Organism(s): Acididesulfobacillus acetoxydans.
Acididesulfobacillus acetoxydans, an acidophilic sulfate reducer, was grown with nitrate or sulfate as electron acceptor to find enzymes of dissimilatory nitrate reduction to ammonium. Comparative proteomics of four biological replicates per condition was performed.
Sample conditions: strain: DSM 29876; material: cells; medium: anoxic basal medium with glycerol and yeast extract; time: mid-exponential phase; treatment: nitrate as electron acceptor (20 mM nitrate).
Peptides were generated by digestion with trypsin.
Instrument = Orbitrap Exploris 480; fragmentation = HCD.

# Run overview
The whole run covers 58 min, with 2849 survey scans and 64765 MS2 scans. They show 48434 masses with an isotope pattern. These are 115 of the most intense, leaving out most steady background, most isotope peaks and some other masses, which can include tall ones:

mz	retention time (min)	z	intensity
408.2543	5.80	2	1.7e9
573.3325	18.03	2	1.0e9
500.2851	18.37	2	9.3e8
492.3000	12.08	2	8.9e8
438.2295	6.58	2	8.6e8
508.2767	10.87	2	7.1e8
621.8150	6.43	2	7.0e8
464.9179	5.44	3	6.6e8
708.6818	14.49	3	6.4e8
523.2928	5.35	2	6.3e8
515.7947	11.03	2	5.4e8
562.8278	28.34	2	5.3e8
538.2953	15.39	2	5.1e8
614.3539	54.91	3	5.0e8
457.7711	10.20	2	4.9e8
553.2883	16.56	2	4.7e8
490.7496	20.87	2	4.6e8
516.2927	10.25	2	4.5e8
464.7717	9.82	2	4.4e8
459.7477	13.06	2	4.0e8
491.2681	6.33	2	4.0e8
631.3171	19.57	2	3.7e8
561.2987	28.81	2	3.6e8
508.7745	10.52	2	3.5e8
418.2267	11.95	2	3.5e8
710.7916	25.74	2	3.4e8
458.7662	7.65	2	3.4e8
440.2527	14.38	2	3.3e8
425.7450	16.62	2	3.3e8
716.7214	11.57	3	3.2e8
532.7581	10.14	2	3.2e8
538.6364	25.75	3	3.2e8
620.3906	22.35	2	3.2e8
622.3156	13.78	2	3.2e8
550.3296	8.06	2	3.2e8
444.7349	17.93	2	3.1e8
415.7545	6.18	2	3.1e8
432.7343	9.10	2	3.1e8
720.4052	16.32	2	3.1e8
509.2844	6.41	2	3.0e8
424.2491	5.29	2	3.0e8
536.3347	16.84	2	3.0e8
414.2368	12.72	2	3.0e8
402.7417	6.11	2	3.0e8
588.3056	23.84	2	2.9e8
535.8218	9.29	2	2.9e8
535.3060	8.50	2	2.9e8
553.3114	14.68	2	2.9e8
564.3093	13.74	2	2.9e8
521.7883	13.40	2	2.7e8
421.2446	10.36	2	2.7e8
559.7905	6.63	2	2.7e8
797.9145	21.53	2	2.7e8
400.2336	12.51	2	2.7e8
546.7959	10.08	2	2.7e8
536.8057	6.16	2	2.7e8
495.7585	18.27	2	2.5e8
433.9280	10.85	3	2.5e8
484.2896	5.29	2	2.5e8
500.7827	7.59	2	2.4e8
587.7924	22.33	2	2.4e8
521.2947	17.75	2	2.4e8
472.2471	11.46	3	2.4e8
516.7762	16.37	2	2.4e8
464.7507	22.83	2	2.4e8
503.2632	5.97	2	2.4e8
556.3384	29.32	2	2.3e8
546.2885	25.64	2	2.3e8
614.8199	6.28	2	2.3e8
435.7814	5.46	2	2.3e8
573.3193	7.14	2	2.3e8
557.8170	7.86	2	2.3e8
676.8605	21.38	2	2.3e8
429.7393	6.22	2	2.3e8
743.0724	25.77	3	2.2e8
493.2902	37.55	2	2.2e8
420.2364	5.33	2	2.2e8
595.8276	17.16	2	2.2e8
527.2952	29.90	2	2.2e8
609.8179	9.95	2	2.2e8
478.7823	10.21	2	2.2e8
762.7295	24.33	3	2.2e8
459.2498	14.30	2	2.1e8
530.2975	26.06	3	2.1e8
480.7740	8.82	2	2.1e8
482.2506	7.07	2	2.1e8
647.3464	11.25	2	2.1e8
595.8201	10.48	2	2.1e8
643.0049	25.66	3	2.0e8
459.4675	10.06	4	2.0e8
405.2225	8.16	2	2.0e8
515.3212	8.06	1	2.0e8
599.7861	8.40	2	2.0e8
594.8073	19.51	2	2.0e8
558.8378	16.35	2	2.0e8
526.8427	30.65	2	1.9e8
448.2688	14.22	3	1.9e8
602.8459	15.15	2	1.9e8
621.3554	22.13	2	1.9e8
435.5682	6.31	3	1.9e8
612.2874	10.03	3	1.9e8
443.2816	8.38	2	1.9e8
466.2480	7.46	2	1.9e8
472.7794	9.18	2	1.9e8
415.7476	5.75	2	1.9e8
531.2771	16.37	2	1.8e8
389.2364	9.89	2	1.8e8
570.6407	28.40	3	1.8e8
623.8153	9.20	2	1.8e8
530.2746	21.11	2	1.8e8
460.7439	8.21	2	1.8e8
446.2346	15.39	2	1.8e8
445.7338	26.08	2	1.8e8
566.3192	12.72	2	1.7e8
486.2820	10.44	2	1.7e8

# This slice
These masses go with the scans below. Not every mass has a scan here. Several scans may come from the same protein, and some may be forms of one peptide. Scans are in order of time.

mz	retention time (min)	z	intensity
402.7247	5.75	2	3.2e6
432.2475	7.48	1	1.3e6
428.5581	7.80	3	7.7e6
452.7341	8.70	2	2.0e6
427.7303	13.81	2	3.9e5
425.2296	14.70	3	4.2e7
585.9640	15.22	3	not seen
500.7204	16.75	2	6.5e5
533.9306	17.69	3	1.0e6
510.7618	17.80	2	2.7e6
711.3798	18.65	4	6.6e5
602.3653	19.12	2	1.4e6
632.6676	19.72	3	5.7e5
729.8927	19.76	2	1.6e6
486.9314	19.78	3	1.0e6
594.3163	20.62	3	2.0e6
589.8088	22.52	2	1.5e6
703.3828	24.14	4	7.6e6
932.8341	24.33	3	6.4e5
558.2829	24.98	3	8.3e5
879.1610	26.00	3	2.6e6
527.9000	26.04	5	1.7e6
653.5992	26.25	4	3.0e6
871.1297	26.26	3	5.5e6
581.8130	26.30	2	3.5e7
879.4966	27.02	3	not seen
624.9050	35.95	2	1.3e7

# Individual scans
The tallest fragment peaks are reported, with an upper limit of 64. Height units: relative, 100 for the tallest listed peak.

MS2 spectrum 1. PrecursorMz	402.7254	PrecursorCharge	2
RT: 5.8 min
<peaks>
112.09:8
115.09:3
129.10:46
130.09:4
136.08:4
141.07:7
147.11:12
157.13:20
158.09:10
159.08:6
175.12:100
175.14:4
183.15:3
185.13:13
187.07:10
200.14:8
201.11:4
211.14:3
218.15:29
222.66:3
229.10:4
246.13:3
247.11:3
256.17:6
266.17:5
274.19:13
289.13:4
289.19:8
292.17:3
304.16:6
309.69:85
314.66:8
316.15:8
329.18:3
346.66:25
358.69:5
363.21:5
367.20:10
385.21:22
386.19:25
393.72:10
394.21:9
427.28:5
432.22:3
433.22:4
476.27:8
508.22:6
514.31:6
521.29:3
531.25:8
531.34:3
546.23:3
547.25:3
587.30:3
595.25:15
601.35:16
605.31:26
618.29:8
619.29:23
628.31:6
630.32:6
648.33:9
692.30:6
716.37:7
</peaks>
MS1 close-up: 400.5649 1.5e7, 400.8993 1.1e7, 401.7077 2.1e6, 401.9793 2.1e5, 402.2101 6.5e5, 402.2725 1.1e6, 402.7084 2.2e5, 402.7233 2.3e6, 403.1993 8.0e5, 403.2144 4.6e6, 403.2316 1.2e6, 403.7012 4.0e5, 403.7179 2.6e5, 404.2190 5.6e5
Leading candidate: AKEMIGR (prob. 0.30); or anything else (prob. 0.70)
Protein: Cell shape-determining protein MreB (mreB, A0A8S0W1K4), if the peptide is right
Peak identities: y1 at 175.12 | y5 at 605.31 | y6 2+ at 367.20 | y1-NH3 at 158.09 | parent-H2O 2+ at 393.72 | parent-NH3 2+ at 394.21 | imm(R-NH3) at 112.09 | y4 at 476.27 | b2 at 200.14 | b6 at 630.32 | y6-NH3 2+ at 358.69 | y5-H2O at 587.30 | b3 at 329.18

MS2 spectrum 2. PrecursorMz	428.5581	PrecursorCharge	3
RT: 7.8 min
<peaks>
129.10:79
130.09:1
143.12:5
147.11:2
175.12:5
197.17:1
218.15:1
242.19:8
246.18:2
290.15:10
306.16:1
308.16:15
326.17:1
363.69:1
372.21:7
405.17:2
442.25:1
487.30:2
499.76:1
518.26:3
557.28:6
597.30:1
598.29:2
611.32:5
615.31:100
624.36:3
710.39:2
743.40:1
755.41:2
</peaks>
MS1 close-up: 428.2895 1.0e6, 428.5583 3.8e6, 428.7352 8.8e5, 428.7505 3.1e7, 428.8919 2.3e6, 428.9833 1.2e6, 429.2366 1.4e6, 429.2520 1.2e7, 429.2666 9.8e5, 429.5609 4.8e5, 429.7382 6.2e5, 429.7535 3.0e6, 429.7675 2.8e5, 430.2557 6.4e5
Leading candidate: AVDDKMHQIAR (prob. 0.90)
Protein: Cell division protein ZapA (DEACI_0609, A0A8S0VVQ7)
Peak identities: y9 2+ at 557.28 | y1 at 175.12 | a2 at 143.12 | y5 at 624.36 | y6 at 755.41 | y4 at 487.30 | y8 2+ at 499.76 | y7 2+ at 442.25
Further peaks fit a co-eluting peptide: IKPLDDR/2 at m/z 428.75, with b2 at 242.19 | y2 at 290.15 | y3 at 405.17 | y4 at 518.26 | y5 at 615.31 | y6 at 743.40

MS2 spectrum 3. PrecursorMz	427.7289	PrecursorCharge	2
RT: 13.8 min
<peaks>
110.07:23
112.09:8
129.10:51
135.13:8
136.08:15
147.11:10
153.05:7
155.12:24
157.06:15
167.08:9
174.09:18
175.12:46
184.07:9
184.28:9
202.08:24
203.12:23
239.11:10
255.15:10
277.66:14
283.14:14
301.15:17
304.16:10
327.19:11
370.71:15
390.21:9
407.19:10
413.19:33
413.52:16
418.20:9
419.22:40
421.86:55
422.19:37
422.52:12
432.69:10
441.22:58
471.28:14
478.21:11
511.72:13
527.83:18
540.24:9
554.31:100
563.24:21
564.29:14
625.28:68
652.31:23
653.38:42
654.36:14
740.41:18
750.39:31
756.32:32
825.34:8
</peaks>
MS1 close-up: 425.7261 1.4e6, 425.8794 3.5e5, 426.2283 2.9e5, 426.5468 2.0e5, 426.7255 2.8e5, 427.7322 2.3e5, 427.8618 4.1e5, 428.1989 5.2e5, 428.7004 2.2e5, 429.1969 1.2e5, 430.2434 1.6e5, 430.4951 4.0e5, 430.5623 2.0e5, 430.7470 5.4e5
Leading candidate: NSVLHER (prob. 0.99)
Protein: Ribbon-helix-helix (DEACI_1348, A0A8S0Y2E1)
Peak identities: y4 at 554.31 | y3 at 441.22 | y1 at 175.12 | y5 at 653.38 | parent-NH3 2+ at 419.22 | b2 at 202.08 | imm(H) at 110.07 | a2 at 174.09 | y6 at 740.41 | b3 at 301.15 | y6 2+ at 370.71 | y4 2+ at 277.66 | b3-H2O at 283.14 | y5 2+ at 327.19 | y2 at 304.16 | b2-H2O at 184.07 | imm(R-NH3) at 112.09

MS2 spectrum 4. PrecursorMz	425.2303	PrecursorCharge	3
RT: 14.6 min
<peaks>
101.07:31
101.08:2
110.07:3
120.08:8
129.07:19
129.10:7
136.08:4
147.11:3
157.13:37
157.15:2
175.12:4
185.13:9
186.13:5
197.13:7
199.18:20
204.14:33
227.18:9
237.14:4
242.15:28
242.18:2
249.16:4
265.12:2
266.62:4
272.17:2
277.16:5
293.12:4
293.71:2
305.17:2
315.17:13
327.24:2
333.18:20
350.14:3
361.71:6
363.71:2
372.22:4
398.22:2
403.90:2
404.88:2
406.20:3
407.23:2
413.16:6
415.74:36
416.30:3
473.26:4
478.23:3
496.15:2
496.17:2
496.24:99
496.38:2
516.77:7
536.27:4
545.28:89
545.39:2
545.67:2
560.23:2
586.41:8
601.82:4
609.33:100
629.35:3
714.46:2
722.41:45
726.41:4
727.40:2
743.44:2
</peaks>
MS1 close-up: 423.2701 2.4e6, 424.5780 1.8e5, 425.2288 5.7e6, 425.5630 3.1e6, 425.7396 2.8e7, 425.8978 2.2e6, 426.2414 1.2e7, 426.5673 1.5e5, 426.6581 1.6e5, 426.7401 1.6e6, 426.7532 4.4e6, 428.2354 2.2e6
Leading candidate: ALGSDSPFARPR (prob. 0.99)
Protein: Cell shape-determining protein MreB (mreB, A0A8S0W1K4)
Peak identities: y10 2+ at 545.28 | a2 at 157.13 | y7 2+ at 415.74 | b3 at 242.15 | b2 at 185.13 | imm(F) at 120.08 | y9 2+ at 516.77 | y11 2+ at 601.82 | y1 at 175.12 | y10-H2O 2+ at 536.27 | y6-NH3 at 726.41 | y6 2+ at 372.22 | y8 2+ at 473.26 | y6 at 743.44 | y6-NH3 2+ at 363.71 | y2 at 272.17 | y7-NH3 2+ at 407.23
Further peaks fit a co-eluting peptide: GALLYEGK/2 at m/z 425.74, with b2 at 129.07 | y1 at 147.11 | y2 at 204.14 | y3 at 333.18 | y4 at 496.24 | y5 at 609.33 | y6 at 722.41

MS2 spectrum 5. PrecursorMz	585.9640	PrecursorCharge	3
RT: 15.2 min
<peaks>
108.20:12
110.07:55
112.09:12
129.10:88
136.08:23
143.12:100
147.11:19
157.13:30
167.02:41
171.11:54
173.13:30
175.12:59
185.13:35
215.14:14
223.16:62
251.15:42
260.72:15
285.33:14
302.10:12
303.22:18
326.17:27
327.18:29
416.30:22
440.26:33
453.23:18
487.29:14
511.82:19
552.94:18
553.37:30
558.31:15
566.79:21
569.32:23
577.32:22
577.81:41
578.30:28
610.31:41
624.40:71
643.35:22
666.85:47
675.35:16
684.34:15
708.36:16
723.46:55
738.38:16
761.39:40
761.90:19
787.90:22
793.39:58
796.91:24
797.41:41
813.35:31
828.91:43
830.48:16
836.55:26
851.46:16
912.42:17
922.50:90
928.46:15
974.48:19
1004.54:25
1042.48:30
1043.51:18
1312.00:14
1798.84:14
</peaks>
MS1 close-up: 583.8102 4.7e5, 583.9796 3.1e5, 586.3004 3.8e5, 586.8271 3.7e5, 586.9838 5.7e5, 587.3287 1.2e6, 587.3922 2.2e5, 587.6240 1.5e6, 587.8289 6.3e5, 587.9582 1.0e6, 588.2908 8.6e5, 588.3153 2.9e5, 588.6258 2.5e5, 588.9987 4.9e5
Leading candidate: VAGDEM[+15.9949]DDAIVAHIKR (prob. 0.99)
Protein: Cell shape-determining protein MreB (mreB, A0A8S0W1K4)
Peak identities: a2 at 143.12 | y5 at 624.40 | y1 at 175.12 | y14 2+ at 793.39 | y6 at 723.46 | imm(H) at 110.07 | b2 at 171.11 | y15 2+ at 828.91 | y15-CH4SO 2+ M+1 at 797.41 | y14-CH4SO 2+ at 761.39 | y4 at 553.37 | y7 at 836.55 | y15-CH4SO 2+ at 796.91 | y10 2+ at 569.32 | y3 at 416.30 | y9 2+ at 511.82 | y15 3+ at 552.94 | y2 at 303.22 | internal GDE at 302.10 | imm(R-NH3) at 112.09

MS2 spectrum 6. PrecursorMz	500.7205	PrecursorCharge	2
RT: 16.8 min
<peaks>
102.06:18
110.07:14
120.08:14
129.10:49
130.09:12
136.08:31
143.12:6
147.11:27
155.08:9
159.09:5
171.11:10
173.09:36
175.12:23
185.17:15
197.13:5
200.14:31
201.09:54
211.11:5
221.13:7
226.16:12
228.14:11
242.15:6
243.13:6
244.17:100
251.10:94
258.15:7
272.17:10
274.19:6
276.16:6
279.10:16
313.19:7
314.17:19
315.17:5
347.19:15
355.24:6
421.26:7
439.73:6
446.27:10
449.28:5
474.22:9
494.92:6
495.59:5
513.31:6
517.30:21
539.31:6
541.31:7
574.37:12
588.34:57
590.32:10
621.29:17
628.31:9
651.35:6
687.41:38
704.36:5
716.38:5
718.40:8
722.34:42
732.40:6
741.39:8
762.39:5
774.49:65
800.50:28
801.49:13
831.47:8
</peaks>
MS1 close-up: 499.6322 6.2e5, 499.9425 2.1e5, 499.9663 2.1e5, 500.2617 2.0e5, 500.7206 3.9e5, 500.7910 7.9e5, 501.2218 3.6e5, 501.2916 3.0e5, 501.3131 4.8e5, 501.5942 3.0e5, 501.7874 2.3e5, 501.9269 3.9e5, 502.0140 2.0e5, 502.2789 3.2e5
Leading candidate: DYTFDDPK (prob. 0.99)
Protein: B12-binding domain protein (DEACI_1029, A0A8S0XAT8)
Peak identities: y2 at 244.17 | a2 at 251.10 | y1-H2O at 129.10 | y6 at 722.34 | imm(Y) at 136.08 | y1 at 147.11 | y5 at 621.29 | b2 at 279.10 | imm(F) at 120.08 | y2-H2O at 226.16 | y1-NH3 at 130.09 | y4 at 474.22
Further peaks fit a co-eluting peptide: AELVAAVAEK/2 at m/z 500.79, with b2 at 201.09 | y2 at 276.16 | b3 at 314.17 | y3 at 347.19 | y5 at 517.30 | y6 at 588.34 | y7 at 687.41 | y8 at 800.50

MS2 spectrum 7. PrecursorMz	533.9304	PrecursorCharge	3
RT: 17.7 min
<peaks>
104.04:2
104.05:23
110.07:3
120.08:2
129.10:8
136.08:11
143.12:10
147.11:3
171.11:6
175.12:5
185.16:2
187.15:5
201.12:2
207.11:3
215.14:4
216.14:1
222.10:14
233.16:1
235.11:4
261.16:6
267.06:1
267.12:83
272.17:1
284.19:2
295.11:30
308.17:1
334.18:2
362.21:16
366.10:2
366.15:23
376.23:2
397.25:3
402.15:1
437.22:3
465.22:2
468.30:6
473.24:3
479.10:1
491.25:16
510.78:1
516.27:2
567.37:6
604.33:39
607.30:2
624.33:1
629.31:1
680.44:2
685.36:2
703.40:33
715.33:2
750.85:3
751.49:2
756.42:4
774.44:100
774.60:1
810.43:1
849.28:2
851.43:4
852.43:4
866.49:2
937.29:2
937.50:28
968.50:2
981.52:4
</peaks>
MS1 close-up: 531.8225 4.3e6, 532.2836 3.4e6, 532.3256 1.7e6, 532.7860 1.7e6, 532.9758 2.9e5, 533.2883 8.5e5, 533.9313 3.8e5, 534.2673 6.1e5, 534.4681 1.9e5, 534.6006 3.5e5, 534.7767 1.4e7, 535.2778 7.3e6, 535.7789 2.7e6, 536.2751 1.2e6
Against scan 5, the neutral mass is about 156.10 Da lighter. Shared peaks include that scan's b2. Shifted by that mass, divided by the ion's charge: that scan's y2 to 147.11 (y1 here), y5 to 468.30 (y4 here), y6 to 567.37 (y5 here), y7 to 680.44 (y6 here), y14 2+ to 715.33 (y13 2+ here).
Leading candidate: VAGDEM[+15.9949]DDAIVAHIK (prob. 0.90)
Protein: Cell shape-determining protein MreB (mreB, A0A8S0W1K4)
Peak identities: imm(M) at 104.05 | a2 at 143.12 | y1-H2O at 129.10 | y5 at 567.37 | y4 at 468.30 | b2 at 171.11 | y9 at 981.52 | imm(H) at 110.07 | y14 2+ at 750.85 | y3 at 397.25 | y1 at 147.11 | y6 at 680.44 | y13 2+ at 715.33 | y8 at 866.49 | b8 at 849.28 | y7 at 751.49 | y11 2+ at 629.31

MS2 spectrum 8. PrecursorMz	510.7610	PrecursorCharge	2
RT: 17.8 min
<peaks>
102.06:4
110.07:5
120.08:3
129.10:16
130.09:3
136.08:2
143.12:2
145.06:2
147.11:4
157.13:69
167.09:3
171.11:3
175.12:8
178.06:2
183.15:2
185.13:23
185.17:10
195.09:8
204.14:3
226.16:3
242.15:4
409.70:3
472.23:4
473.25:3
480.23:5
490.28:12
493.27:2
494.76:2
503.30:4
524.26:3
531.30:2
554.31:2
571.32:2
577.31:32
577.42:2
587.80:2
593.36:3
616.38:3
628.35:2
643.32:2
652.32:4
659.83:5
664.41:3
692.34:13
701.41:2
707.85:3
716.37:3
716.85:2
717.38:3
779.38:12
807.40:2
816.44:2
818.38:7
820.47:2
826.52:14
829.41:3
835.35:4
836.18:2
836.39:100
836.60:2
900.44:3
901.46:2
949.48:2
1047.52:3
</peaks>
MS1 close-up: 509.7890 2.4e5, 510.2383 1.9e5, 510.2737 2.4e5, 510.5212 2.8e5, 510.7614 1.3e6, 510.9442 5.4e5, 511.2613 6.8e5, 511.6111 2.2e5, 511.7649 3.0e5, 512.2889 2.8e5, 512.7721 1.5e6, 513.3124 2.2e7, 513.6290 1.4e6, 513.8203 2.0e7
Against scan 4, this peptide measures about 253.16 Da lighter. Shared peaks include that scan's b2, b3 and y1. Moved by the same mass: scan 4's y6 to 490.28 (y4 here).
Leading candidate: ALGSDSPFAR (prob. 0.99)
Protein: Cell shape-determining protein MreB (mreB, A0A8S0W1K4)
Peak identities: y8 at 836.39 | a2 at 157.13 | y5 at 577.31 | b2 at 185.13 | y6 at 692.34 | y7 at 779.38 | y4 at 490.28 | y1 at 175.12 | y8-H2O at 818.38 | b3 at 242.15 | y4-NH3 at 473.25 | imm(F) at 120.08 | internal LG at 171.11 | y8-H2O 2+ at 409.70 | y9 at 949.48 | internal GS at 145.06 | internal LG-CO at 143.12

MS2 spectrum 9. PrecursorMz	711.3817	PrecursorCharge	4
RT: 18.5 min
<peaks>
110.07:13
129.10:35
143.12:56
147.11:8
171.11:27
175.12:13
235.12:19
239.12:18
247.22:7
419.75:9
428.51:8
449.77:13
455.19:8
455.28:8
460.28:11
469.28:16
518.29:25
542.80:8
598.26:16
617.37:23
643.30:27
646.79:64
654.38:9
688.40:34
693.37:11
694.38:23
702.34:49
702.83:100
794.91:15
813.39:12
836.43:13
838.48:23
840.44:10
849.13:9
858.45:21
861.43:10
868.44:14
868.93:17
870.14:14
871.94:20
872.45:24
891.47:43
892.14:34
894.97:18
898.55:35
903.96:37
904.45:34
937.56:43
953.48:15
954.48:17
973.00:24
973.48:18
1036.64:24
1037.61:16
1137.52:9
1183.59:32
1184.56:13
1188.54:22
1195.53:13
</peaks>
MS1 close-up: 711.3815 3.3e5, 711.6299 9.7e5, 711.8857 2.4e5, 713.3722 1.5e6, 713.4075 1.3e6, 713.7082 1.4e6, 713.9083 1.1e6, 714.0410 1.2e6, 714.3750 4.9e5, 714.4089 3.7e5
Leading candidate: GIVVREPSVVAM[+15.9949]DM[+15.9949]DNKAPLAVGDKAK (prob. 0.90)
Protein: Cell shape-determining protein MreB (mreB, A0A8S0W1K4)
Peak identities: a2 at 143.12 | b9 at 937.56 | y25 3+ at 891.47 | y17 2+ at 903.96 | y1-H2O at 129.10 | y9 at 898.55 | y7 at 688.40 | b2 at 171.11 | y5 at 518.29 | b18 2+ at 973.00 | y17-CH4SO 2+ M+1 at 872.45 | b10 at 1036.64 | y6 at 617.37 | b8 at 838.48 | y24 3+ at 858.45 | y17-CH4SO 2+ at 871.94 | b9 2+ at 469.28 | y18 2+ at 953.48 | y15 2+ at 794.91 | y16 2+ at 868.44 | y9 2+ at 449.77 | y16-CH4SO 2+ at 836.43 | b9-H2O 2+ at 460.28 | b8 2+ at 419.75 | y1 at 147.11

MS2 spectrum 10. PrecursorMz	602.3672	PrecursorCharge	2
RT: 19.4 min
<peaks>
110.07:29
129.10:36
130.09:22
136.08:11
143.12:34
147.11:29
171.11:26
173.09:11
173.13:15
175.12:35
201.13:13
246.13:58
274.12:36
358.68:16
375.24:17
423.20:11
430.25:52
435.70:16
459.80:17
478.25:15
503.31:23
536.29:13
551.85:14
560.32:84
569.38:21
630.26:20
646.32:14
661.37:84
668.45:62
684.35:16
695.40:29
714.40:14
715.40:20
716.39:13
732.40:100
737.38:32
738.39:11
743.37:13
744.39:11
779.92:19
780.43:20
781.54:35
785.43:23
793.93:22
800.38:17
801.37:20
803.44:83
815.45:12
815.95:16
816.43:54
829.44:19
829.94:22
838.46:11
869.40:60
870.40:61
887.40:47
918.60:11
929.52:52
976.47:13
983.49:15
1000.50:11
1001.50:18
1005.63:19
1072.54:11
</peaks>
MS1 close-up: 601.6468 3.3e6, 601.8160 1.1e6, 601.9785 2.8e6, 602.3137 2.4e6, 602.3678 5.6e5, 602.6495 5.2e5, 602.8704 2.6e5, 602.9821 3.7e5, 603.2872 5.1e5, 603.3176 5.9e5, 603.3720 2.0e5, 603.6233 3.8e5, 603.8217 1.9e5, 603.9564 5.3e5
Leading candidate: TPSHIVAIRPL (prob. 0.90)
Protein: Cell shape-determining protein MreB (mreB, A0A8S0W1K4)
Peak identities: y6 at 668.45 | y7 at 781.54 | imm(H) at 110.07 | a2 at 171.11 | y5 at 569.38 | y9 at 1005.63 | y8 2+ at 459.80 | y10 2+ at 551.85 | b5 at 536.29 | y8 at 918.60 | b4 at 423.20

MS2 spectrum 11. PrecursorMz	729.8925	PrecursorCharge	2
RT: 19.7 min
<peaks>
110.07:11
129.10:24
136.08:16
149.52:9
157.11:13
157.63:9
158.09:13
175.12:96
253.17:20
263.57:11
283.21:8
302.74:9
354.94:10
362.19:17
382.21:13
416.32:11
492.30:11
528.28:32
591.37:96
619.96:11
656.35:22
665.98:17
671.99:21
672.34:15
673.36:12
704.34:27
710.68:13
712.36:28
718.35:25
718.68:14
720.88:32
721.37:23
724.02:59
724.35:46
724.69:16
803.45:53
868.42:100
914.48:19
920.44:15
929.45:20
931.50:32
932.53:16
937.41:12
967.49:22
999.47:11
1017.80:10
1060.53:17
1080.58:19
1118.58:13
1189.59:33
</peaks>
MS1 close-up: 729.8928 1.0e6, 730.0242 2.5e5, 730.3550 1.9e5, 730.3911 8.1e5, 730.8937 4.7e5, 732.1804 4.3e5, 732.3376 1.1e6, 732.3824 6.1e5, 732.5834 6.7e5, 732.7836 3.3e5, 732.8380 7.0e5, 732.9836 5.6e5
Leading candidate: IREEQPDVIGFR (prob. 0.99)
Protein: B12-binding domain protein (DEACI_1029, A0A8S0XAT8)
Peak identities: b7 at 868.42 | y1 at 175.12 | y5 at 591.37 | y7 at 803.45 | y10 at 1189.59 | parent-H2O 2+ at 720.88 | y8 at 931.50 | b4 at 528.28 | parent-NH3 2+ at 721.37 | b8 at 967.49 | b5 at 656.35 | b2-NH3 at 253.17 | b9 at 1080.58 | y8-NH3 at 914.48 | y9 at 1060.53 | y3-NH3 at 362.19 | y1-H2O at 157.11 | b3-NH3 at 382.21 | y1-NH3 at 158.09 | y11 2+ at 673.36 | y4 at 492.30

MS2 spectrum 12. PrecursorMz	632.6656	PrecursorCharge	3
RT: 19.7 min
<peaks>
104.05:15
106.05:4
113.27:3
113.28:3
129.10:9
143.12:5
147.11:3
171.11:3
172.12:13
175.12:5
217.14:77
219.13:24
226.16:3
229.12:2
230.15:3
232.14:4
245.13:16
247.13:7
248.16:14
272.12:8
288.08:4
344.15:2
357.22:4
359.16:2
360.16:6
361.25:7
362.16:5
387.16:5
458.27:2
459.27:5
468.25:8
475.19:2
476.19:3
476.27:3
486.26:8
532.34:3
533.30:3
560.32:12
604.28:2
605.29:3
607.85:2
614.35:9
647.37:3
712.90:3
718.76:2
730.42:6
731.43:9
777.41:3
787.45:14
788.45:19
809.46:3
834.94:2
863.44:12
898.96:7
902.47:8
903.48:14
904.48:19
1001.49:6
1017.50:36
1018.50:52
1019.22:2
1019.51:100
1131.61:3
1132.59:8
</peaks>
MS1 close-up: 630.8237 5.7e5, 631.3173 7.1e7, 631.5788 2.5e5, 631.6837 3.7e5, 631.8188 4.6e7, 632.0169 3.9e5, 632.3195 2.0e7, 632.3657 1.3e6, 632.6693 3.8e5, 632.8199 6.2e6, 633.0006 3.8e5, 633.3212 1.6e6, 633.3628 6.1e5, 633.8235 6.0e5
Against scan 5, the neutral mass is about 140.10 Da heavier. The peaks in common include that scan's b2 and y1. Moved by the same mass, divided by the ion's charge: scan 5's y14 2+ to 863.44 (y15 2+ here), y15 2+ to 898.96 (y16 2+ here).
Leading candidate: VAGDEMDDAIVAHIKRR (prob. 0.90)
Protein: Cell shape-determining protein MreB (mreB, A0A8S0W1K4)
Peak identities: imm(M) at 104.05 | y15 2+ at 863.44 | y16 2+ at 898.96 | a2 at 143.12 | y1 at 175.12 | y11 2+ at 647.37 | y12 2+ at 712.90 | y13 2+ at 777.41 | b2 at 171.11 | y9 2+ at 532.34 | y14 2+ at 834.94
Further peaks fit a co-eluting peptide: MIDDGVATNLGR/2 at m/z 631.32, with y2 at 232.14 | b2 at 245.13 | b3 at 360.16 | y4 at 459.27 | b4 at 475.19 | y5 at 560.32 | y7 at 730.42 | y8 at 787.45 | y9 at 902.47 | y10 at 1017.50

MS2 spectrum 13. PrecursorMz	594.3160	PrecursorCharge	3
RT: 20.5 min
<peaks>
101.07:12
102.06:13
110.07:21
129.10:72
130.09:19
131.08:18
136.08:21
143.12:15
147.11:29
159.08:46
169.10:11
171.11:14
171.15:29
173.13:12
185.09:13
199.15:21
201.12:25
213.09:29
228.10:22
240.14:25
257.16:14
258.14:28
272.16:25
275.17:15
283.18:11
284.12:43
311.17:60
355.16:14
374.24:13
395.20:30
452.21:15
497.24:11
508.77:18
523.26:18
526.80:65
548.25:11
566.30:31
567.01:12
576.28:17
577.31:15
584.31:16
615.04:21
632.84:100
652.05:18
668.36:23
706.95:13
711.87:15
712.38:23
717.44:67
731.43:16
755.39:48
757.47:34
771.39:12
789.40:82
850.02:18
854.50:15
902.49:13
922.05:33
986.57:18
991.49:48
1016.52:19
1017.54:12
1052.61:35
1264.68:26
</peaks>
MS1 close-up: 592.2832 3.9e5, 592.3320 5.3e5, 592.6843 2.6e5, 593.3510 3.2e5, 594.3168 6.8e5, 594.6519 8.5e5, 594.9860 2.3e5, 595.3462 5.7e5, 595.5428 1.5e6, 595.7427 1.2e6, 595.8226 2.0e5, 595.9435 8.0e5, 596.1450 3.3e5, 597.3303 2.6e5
Leading candidate: TGLSSAPDPTHPFVVQK (prob. 0.99)
Protein: Uncharacterized protein (DEACI_2483, A0A8S0WPB7)
Peak identities: y11 2+ at 632.84 | y1-H2O at 129.10 | y6 at 717.44 | y9 2+ at 526.80 | y14 2+ at 755.39 | b2 at 159.08 | internal APD at 284.12 | y1 at 147.11 | y2-NH3 at 258.14 | y11 at 1264.68 | b3 at 272.16 | y12 2+ at 668.36 | y13 2+ M+1 at 712.38 | imm(H) at 110.07 | y1-NH3 at 130.09 | a2 at 131.08 | y10 2+ at 584.31 | y7 at 854.50 | y13 2+ at 711.87 | y2 at 275.17 | y2-H2O at 257.16 | y3 at 374.24 | imm(Q) at 101.07 | internal PDPTH at 548.25

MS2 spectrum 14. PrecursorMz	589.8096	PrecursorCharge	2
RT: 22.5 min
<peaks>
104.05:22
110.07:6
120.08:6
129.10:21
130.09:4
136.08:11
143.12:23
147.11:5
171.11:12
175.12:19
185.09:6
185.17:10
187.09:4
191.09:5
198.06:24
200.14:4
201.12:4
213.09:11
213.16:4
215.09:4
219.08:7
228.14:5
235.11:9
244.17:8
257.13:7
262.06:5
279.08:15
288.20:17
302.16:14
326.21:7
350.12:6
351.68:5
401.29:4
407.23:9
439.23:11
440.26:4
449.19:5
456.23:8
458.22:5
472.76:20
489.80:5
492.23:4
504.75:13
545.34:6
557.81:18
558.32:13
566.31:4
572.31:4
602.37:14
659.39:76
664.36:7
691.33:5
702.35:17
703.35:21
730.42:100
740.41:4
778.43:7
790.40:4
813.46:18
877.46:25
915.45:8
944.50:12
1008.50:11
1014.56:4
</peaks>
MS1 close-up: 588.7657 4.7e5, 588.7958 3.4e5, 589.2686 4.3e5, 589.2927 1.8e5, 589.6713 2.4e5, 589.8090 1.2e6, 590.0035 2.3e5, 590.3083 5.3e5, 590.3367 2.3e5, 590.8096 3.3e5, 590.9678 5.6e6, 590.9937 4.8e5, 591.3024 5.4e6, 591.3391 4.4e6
Leading candidate: GIMM[+15.9949]AGGGSLLR (prob. 0.99)
Protein: Cell shape-determining protein MreB (mreB, A0A8S0W1K4)
Peak identities: y8 at 730.42 | y7 at 659.39 | y9 at 877.46 | a2 at 143.12 | imm(M) at 104.05 | y10-CH4SO 2+ at 472.76 | y1 at 175.12 | y9-CH4SO at 813.46 | parent-CH4SO 2+ at 557.81 | y2 at 288.20 | internal MM[+15.9949] at 279.08 | b3 at 302.16 | y6 at 602.37 | y10 2+ at 504.75 | y10-CH4SO at 944.50 | b2 at 171.11 | y10 at 1008.50 | y9 2+ at 439.23 | y9-CH4SO 2+ at 407.23 | b5-CH4SO at 456.23 | internal M[+15.9949]A at 219.08 | y5 at 545.34 | internal MM[+15.9949]A at 350.12 | internal M[+15.9949]A-CO at 191.09 | b4 at 449.19 | internal SL at 201.12 | y3 at 401.29

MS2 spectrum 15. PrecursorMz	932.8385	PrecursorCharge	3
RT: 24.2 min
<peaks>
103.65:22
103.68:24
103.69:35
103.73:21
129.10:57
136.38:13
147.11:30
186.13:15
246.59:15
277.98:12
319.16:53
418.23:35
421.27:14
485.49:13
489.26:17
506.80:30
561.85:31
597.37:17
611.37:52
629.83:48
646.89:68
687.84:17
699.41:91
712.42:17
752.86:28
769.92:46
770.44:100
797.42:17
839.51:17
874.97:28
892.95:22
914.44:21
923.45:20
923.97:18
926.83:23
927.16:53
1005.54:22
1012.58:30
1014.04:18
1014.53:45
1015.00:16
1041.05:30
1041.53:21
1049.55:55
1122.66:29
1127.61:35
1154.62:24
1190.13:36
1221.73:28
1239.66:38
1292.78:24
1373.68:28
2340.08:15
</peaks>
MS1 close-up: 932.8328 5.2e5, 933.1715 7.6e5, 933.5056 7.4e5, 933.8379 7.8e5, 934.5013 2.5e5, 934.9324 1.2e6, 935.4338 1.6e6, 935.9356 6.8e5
Leading candidate: GKGIVVREPSVVAMDMDNKAPLAVGDK (prob. 0.99)
Protein: Cell shape-determining protein MreB (mreB, A0A8S0W1K4)
Peak identities: y8 at 770.44 | y7 at 699.41 | b13 2+ at 646.89 | y1-H2O at 129.10 | b20 2+ at 1049.55 | y3 at 319.16 | parent-NH3 3+ at 927.16 | b12 2+ at 611.37 | y12 2+ at 629.83 | b15 2+ at 769.92 | b24 2+ at 1239.66 | b23 2+ at 1190.13 | y4 at 418.23 | y11 at 1127.61 | b11 2+ at 561.85 | y10 at 1012.58 | y1 at 147.11 | b20-NH3 2+ at 1041.05 | y10 2+ at 506.80 | b11 at 1122.66 | y14 2+ at 752.86 | y13 at 1373.68 | b12 at 1221.73 | b13 at 1292.78 | b22 2+ at 1154.62 | parent-H2O 3+ at 926.83 | b17 2+ at 892.95 | b19 2+ at 1014.04 | y5 at 489.26 | b14 2+ at 712.42 | b8 at 839.51 | b2 at 186.13

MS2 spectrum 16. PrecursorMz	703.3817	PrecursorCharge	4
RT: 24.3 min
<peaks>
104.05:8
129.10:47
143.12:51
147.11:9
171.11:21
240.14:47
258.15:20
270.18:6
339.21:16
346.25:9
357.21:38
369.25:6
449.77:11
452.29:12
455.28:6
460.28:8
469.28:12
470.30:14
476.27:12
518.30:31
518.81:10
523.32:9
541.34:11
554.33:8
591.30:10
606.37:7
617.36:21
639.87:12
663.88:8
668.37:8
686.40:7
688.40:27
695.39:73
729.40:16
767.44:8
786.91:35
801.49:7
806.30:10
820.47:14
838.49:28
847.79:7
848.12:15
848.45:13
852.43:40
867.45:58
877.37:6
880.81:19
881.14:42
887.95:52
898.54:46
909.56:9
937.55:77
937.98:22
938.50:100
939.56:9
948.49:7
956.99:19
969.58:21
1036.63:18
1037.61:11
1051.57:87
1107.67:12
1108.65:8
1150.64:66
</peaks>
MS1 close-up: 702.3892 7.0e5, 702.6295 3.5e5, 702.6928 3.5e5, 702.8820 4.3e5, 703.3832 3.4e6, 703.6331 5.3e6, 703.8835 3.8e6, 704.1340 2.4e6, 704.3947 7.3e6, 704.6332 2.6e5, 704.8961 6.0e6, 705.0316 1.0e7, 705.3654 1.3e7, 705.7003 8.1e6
Relative to scan 9, the neutral mass is about 32.00 Da lighter. Recurring here: scan 9's b9 2+, b10, y1, y5, y6, y7, y9 and y9 2+. Moved by the same mass, divided by the ion's charge: scan 9's b18 2+ to 956.99, y16 2+ to 852.43, y17 2+ to 887.95, y24 3+ to 847.79, y25 3+ to 880.81.
Leading candidate: GIVVREPSVVAMDMDNKAPLAVGDKAK (prob. 0.99)
Protein: Cell shape-determining protein MreB (mreB, A0A8S0W1K4)
Peak identities: b9 at 937.55 | y17 2+ at 887.95 | a2 at 143.12 | y1-H2O at 129.10 | y9 at 898.54 | y25 3+ M+1 at 881.14 | y16 2+ at 852.43 | internal SVVA at 357.21 | y15 2+ at 786.91 | y5 at 518.30 | b8 at 838.49 | y7 at 688.40 | y10 at 969.58 | b2 at 171.11 | y6 at 617.36 | y25 3+ at 880.81 | b18 2+ at 956.99 | b10 at 1036.63 | y14 2+ at 729.40 | y24 3+ M+1 at 848.12 | b8-H2O at 820.47 | b11 at 1107.67 | b9 2+ at 469.28 | y9 2+ at 449.77 | b10 2+ at 518.81 | y1 at 147.11 | a9 at 909.56 | y3 at 346.25 | imm(M) at 104.05 | y13 2+ at 663.88 | b11 2+ at 554.33 | b9-H2O 2+ at 460.28 | y12 2+ at 606.37 | b18-NH3 2+ at 948.49 | y24 3+ at 847.79 | y8 at 801.49 | b3 at 270.18 | b4 at 369.25

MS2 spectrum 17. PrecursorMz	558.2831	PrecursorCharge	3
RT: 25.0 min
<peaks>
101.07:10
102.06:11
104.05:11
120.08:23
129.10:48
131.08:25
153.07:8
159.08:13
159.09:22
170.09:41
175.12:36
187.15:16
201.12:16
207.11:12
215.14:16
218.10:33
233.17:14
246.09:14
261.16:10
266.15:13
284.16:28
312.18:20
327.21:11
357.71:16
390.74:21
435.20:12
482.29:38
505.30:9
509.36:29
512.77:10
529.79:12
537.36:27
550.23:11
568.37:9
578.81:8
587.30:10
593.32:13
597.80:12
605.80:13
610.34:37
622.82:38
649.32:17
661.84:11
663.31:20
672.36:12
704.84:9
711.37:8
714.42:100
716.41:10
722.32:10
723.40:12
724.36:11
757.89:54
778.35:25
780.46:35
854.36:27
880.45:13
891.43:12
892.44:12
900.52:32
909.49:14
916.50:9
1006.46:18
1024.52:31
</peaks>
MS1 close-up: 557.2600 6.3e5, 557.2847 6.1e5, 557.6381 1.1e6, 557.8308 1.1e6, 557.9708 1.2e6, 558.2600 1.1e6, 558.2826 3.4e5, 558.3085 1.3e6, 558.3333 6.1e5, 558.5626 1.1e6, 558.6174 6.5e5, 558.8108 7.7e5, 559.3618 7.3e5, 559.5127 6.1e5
Leading candidate: SAGNVADEIEDLQRR (prob. 0.90)
Protein: B12-binding domain protein (DEACI_1029, A0A8S0XAT8)
Peak identities: y13 2+ at 757.89 | y10 2+ at 622.82 | y1 at 175.12 | a2 at 131.08 | b2 at 159.08 | y8 2+ at 529.79 | y11 2+ at 672.36 | imm(E) at 102.06 | imm(Q) at 101.07 | y9 2+ at 587.30
Further peaks fit a co-eluting peptide: RLGPIKDLDLDMER/3 at m/z 557.64, with b3 at 327.21 | y3 at 435.20 | b5 at 537.36 | y4 at 550.23 | y5 at 663.31 | y6 at 778.35 | y7 at 891.43 | y8 at 1006.46

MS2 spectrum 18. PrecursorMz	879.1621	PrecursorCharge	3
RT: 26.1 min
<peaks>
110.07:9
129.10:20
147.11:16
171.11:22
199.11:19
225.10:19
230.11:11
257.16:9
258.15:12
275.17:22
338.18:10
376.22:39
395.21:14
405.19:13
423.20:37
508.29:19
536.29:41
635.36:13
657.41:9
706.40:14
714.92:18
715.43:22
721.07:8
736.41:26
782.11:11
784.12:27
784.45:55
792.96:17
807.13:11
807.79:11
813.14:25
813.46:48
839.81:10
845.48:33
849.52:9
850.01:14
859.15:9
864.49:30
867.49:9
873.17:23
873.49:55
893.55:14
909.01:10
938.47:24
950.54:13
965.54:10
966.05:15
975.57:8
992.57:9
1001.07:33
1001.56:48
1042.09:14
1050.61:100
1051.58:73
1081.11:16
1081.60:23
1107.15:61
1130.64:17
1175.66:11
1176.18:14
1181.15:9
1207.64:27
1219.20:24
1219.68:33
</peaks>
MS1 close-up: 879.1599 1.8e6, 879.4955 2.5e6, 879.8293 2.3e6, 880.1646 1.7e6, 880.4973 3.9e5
Against scan 10, this peptide measures about 1431.74 Da heavier. Recurring here: scan 10's b4 and b5. Shifted by that mass, divided by the ion's charge: scan 10's y8 2+ to 1175.66 (y21 2+ here).
Leading candidate: TPSHIVAIRPLKDGVISDFNVTQK (prob. 0.99)
Protein: Cell shape-determining protein MreB (mreB, A0A8S0W1K4)
Peak identities: y19 2+ at 1050.61 | y20 2+ at 1107.15 | b15-NH3 2+ at 784.45 | parent-NH3 3+ at 873.49 | y18 2+ M+1 at 1001.56 | b5 at 536.29 | y3 at 376.22 | b4 at 423.20 | y18 2+ at 1001.07 | y23 3+ at 845.48 | y11 at 1207.64 | y21 3+ at 784.12 | y6 at 736.41 | y22 2+ at 1219.20 | y8 at 938.47 | parent-H2O 3+ at 873.17 | b13 2+ M+1 at 715.43 | y2 at 275.17 | a2 at 171.11 | y1-H2O at 129.10 | a5 at 508.29 | internal SH at 225.10 | b2 at 199.11 | b13 2+ at 714.92 | b15 2+ at 792.96 | b21 2+ at 1130.64 | b20 2+ at 1081.11 | y1 at 147.11 | y17 2+ M+1 at 966.05 | y19-NH3 2+ at 1042.09 | b7 at 706.40 | b16 2+ M+1 at 850.01 | a4 at 395.21 | b4-H2O at 405.19 | b6 at 635.36 | b18 2+ at 950.54 | a3 at 258.15 | y21 2+ at 1175.66 | internal TQ at 230.11 | internal SHI at 338.18 | y16 2+ at 909.01 | y17 2+ at 965.54 | y2-H2O at 257.16 | imm(H) at 110.07 | b22 2+ at 1181.15 | y18-NH3 2+ at 992.57 | b12 2+ at 657.41 | b16 2+ at 849.52 | b9 at 975.57

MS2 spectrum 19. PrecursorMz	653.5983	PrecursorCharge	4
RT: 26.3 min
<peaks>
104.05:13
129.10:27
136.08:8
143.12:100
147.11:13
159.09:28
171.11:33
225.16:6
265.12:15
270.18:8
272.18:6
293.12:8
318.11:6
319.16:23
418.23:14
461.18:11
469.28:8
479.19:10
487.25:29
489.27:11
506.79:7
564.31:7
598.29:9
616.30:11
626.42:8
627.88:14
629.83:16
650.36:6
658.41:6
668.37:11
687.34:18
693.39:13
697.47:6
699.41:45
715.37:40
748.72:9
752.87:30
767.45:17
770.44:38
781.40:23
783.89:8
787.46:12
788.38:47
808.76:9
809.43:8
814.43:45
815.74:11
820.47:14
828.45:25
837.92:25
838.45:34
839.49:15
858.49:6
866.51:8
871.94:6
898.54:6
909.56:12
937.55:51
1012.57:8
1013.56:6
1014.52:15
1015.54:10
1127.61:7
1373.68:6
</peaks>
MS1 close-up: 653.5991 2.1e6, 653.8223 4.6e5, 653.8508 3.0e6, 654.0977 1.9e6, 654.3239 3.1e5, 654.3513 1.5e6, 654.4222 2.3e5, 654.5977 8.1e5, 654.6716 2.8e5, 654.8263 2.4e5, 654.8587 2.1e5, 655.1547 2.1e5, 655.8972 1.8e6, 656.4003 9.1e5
Against scan 15, the neutral mass is about 185.13 Da lighter. Shared peaks include that scan's y7, y8, y10, y10 2+, y11, y12 2+, y13 and y14 2+. Moved by the same mass, divided by the ion's charge: scan 15's b11 2+ to 469.28 (b9 2+ here).
Leading candidate: GIVVREPSVVAMDMDNKAPLAVGDK (prob. 0.99)
Protein: Cell shape-determining protein MreB (mreB, A0A8S0W1K4)
Peak identities: a2 at 143.12 | b9 at 937.55 | y15 2+ at 788.38 | y23 3+ at 814.43 | y7 at 699.41 | y8 at 770.44 | b2 at 171.11 | y14 2+ at 752.87 | y1-H2O at 129.10 | y16 2+ at 837.92 | y22 3+ at 781.40 | y3 at 319.16 | y13 2+ at 687.34 | y12 2+ at 629.83 | b8-H2O at 820.47 | y4 at 418.23 | imm(M) at 104.05 | y1 at 147.11 | a9 at 909.56 | y5 at 489.27 | b3 at 270.18 | y10 at 1012.57 | b9 2+ at 469.28 | y11 at 1127.61 | y10 2+ at 506.79 | y11 2+ at 564.31 | internal AMD at 318.11 | y9 at 898.54 | y13 at 1373.68
Further peaks fit a co-eluting peptide: EYWIVEPENK/2 at m/z 653.82, with b2 at 293.12 | b3 at 479.19 | y4 at 487.25 | y5 at 616.30 | y6 at 715.37 | y7 at 828.45

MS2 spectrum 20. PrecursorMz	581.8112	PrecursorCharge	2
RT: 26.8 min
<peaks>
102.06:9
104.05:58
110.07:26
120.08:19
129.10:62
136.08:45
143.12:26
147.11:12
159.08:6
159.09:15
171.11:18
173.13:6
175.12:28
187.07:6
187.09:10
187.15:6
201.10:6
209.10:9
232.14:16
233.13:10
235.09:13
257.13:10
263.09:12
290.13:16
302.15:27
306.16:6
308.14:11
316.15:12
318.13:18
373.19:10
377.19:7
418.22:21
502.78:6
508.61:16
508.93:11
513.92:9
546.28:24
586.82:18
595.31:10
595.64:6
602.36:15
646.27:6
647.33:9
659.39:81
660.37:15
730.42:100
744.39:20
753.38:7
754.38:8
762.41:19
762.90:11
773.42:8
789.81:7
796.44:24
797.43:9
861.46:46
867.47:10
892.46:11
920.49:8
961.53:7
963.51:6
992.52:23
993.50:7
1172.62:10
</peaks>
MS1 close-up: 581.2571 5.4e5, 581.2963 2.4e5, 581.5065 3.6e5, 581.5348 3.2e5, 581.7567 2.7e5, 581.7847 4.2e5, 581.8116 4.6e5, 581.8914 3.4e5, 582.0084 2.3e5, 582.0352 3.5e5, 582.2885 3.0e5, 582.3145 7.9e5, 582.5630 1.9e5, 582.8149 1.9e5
Compared with scan 14, this peptide measures about 16.00 Da lighter. Shared peaks include that scan's b2, b3, y1, y6, y7 and y8. Shifted by that mass: that scan's y9 to 861.46, y10 to 992.52.
Leading candidate: GIMMAGGGSLLR (prob. 0.99)
Protein: Cell shape-determining protein MreB (mreB, A0A8S0W1K4)
Peak identities: y8 at 730.42 | y7 at 659.39 | imm(M) at 104.05 | y9 at 861.46 | y1 at 175.12 | b3 at 302.15 | a2 at 143.12 | y10 at 992.52 | b2 at 171.11 | y6 at 602.36

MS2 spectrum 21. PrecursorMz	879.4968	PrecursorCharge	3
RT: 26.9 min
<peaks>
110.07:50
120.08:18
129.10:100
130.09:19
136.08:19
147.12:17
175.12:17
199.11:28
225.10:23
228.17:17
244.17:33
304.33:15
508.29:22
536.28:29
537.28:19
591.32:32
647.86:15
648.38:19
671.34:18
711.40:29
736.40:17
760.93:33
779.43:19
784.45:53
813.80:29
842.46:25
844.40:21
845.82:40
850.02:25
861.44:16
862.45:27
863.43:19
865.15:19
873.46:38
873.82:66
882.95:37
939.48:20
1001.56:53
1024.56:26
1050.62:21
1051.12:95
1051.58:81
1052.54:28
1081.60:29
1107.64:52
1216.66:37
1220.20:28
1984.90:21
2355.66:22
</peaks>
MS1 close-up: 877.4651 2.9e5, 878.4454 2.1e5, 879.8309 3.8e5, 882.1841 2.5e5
Leading candidate: not identified

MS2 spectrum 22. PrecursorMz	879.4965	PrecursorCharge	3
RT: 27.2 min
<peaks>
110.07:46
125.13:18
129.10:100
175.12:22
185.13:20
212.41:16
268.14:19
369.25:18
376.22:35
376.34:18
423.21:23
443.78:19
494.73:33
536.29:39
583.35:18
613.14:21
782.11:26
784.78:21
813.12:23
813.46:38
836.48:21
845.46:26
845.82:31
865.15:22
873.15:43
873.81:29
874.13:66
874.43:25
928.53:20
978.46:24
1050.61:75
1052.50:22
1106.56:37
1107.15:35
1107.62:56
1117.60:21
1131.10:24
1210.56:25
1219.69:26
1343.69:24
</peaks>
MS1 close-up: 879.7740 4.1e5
Leading candidate: no confident match

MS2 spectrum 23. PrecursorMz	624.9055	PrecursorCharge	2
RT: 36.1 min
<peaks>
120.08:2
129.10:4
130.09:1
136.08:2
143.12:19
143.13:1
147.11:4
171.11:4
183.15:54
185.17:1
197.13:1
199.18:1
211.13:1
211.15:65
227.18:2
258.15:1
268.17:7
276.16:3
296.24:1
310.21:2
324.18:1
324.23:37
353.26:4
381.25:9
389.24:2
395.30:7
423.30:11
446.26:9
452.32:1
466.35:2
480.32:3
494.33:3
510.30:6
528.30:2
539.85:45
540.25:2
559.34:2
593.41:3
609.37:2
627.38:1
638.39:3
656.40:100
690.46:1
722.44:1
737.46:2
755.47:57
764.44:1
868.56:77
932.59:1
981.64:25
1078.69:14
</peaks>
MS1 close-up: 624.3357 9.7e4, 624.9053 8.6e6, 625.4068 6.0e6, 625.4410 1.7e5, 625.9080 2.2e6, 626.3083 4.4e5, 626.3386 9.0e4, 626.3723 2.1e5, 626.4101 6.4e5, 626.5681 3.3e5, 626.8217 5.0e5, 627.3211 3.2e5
Leading candidate: GIPLIVPIGLEK (prob. 0.99)
Protein: Uncharacterized protein (DEACI_2483, A0A8S0WPB7)
Peak identities: y6 at 656.40 | y8 at 868.56 | internal IP at 211.15 | y7 at 755.47 | internal IP-CO at 183.15 | y10 2+ at 539.85 | internal IPL at 324.23 | y9 at 981.64 | a2 at 143.12 | y10 at 1078.69 | internal PLIV at 423.30 | b4 at 381.25 | y4 at 446.26 | b3 at 268.17 | internal PIGLE at 510.30 | a4 at 353.26 | y1-H2O at 129.10 | b2 at 171.11 | y1 at 147.11 | y6-H2O at 638.39 | b6 at 593.41 | b5 at 494.33 | y2 at 276.16 | y5 at 559.34 | y7-H2O at 737.46 | internal LI at 227.18 | internal IVP at 310.21 | y3 at 389.24 | b7 at 690.46 | y2-H2O at 258.15 | internal VP at 197.13 | internal LI-CO at 199.18 | y1-NH3 at 130.09

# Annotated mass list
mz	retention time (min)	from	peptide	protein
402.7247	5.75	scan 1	AKEMIGR (only a guess)	mreB, if the peptide is right
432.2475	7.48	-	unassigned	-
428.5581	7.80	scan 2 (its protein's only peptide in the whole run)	AVDDKMHQIAR	Cell division protein ZapA (A0A8S0VVQ7) (rests on one peptide)
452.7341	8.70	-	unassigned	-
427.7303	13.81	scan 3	NSVLHER	Ribbon-helix-helix (A0A8S0Y2E1)
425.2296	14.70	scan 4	ALGSDSPFARPR	mreB
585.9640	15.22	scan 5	VAGDEM[+15.9949]DDAIVAHIKR	mreB
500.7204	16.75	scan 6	DYTFDDPK	B12-binding domain protein (A0A8S0XAT8)
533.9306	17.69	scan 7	VAGDEM[+15.9949]DDAIVAHIK	mreB
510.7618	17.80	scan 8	ALGSDSPFAR	mreB
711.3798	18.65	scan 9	GIVVREPSVVAM[+15.9949]DM[+15.9949]DNKAPLAVGDKAK	mreB
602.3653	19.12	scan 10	TPSHIVAIRPL	mreB
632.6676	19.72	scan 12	VAGDEMDDAIVAHIKRR	mreB
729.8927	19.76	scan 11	IREEQPDVIGFR	B12-binding domain protein (A0A8S0XAT8)
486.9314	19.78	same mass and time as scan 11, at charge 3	IREEQPDVIGFR	B12-binding domain protein (A0A8S0XAT8)
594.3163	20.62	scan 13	TGLSSAPDPTHPFVVQK	Uncharacterized protein (A0A8S0WPB7)
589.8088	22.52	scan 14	GIMM[+15.9949]AGGGSLLR	mreB
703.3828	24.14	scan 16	GIVVREPSVVAMDMDNKAPLAVGDKAK	mreB
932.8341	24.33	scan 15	GKGIVVREPSVVAMDMDNKAPLAVGDK	mreB
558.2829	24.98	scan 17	SAGNVADEIEDLQRR	B12-binding domain protein (A0A8S0XAT8)
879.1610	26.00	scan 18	TPSHIVAIRPLKDGVISDFNVTQK	mreB
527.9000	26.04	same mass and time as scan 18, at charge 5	TPSHIVAIRPLKDGVISDFNVTQK	mreB
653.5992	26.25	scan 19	GIVVREPSVVAMDMDNKAPLAVGDK	mreB
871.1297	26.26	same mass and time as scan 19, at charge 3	GIVVREPSVVAMDMDNKAPLAVGDK	mreB
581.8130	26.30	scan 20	GIMMAGGGSLLR	mreB
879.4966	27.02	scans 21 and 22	unassigned	-
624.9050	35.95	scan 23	GIPLIVPIGLEK	Uncharacterized protein (A0A8S0WPB7)

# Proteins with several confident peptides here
- Scans 4, 5, 7, 8, 9, 10, 12, 14, 15, 16, 18, 19 and 20: 11 peptides of Cell shape-determining protein MreB (mreB, A0A8S0W1K4). These scans cover residues 22-50, 56-79, 88-99, 179-195 and 280-291 of its 338 residues. Scan 1 may belong here too.
- Scans 6, 11 and 17: 3 peptides of B12-binding domain protein (DEACI_1029, A0A8S0XAT8). These scans cover residues 62-73, 231-245 and 412-419 of its 461 residues.
- Scans 13 and 23: 2 peptides of Uncharacterized protein (DEACI_2483, A0A8S0WPB7). These scans cover residues 71-87 and 144-155 of its 250 residues.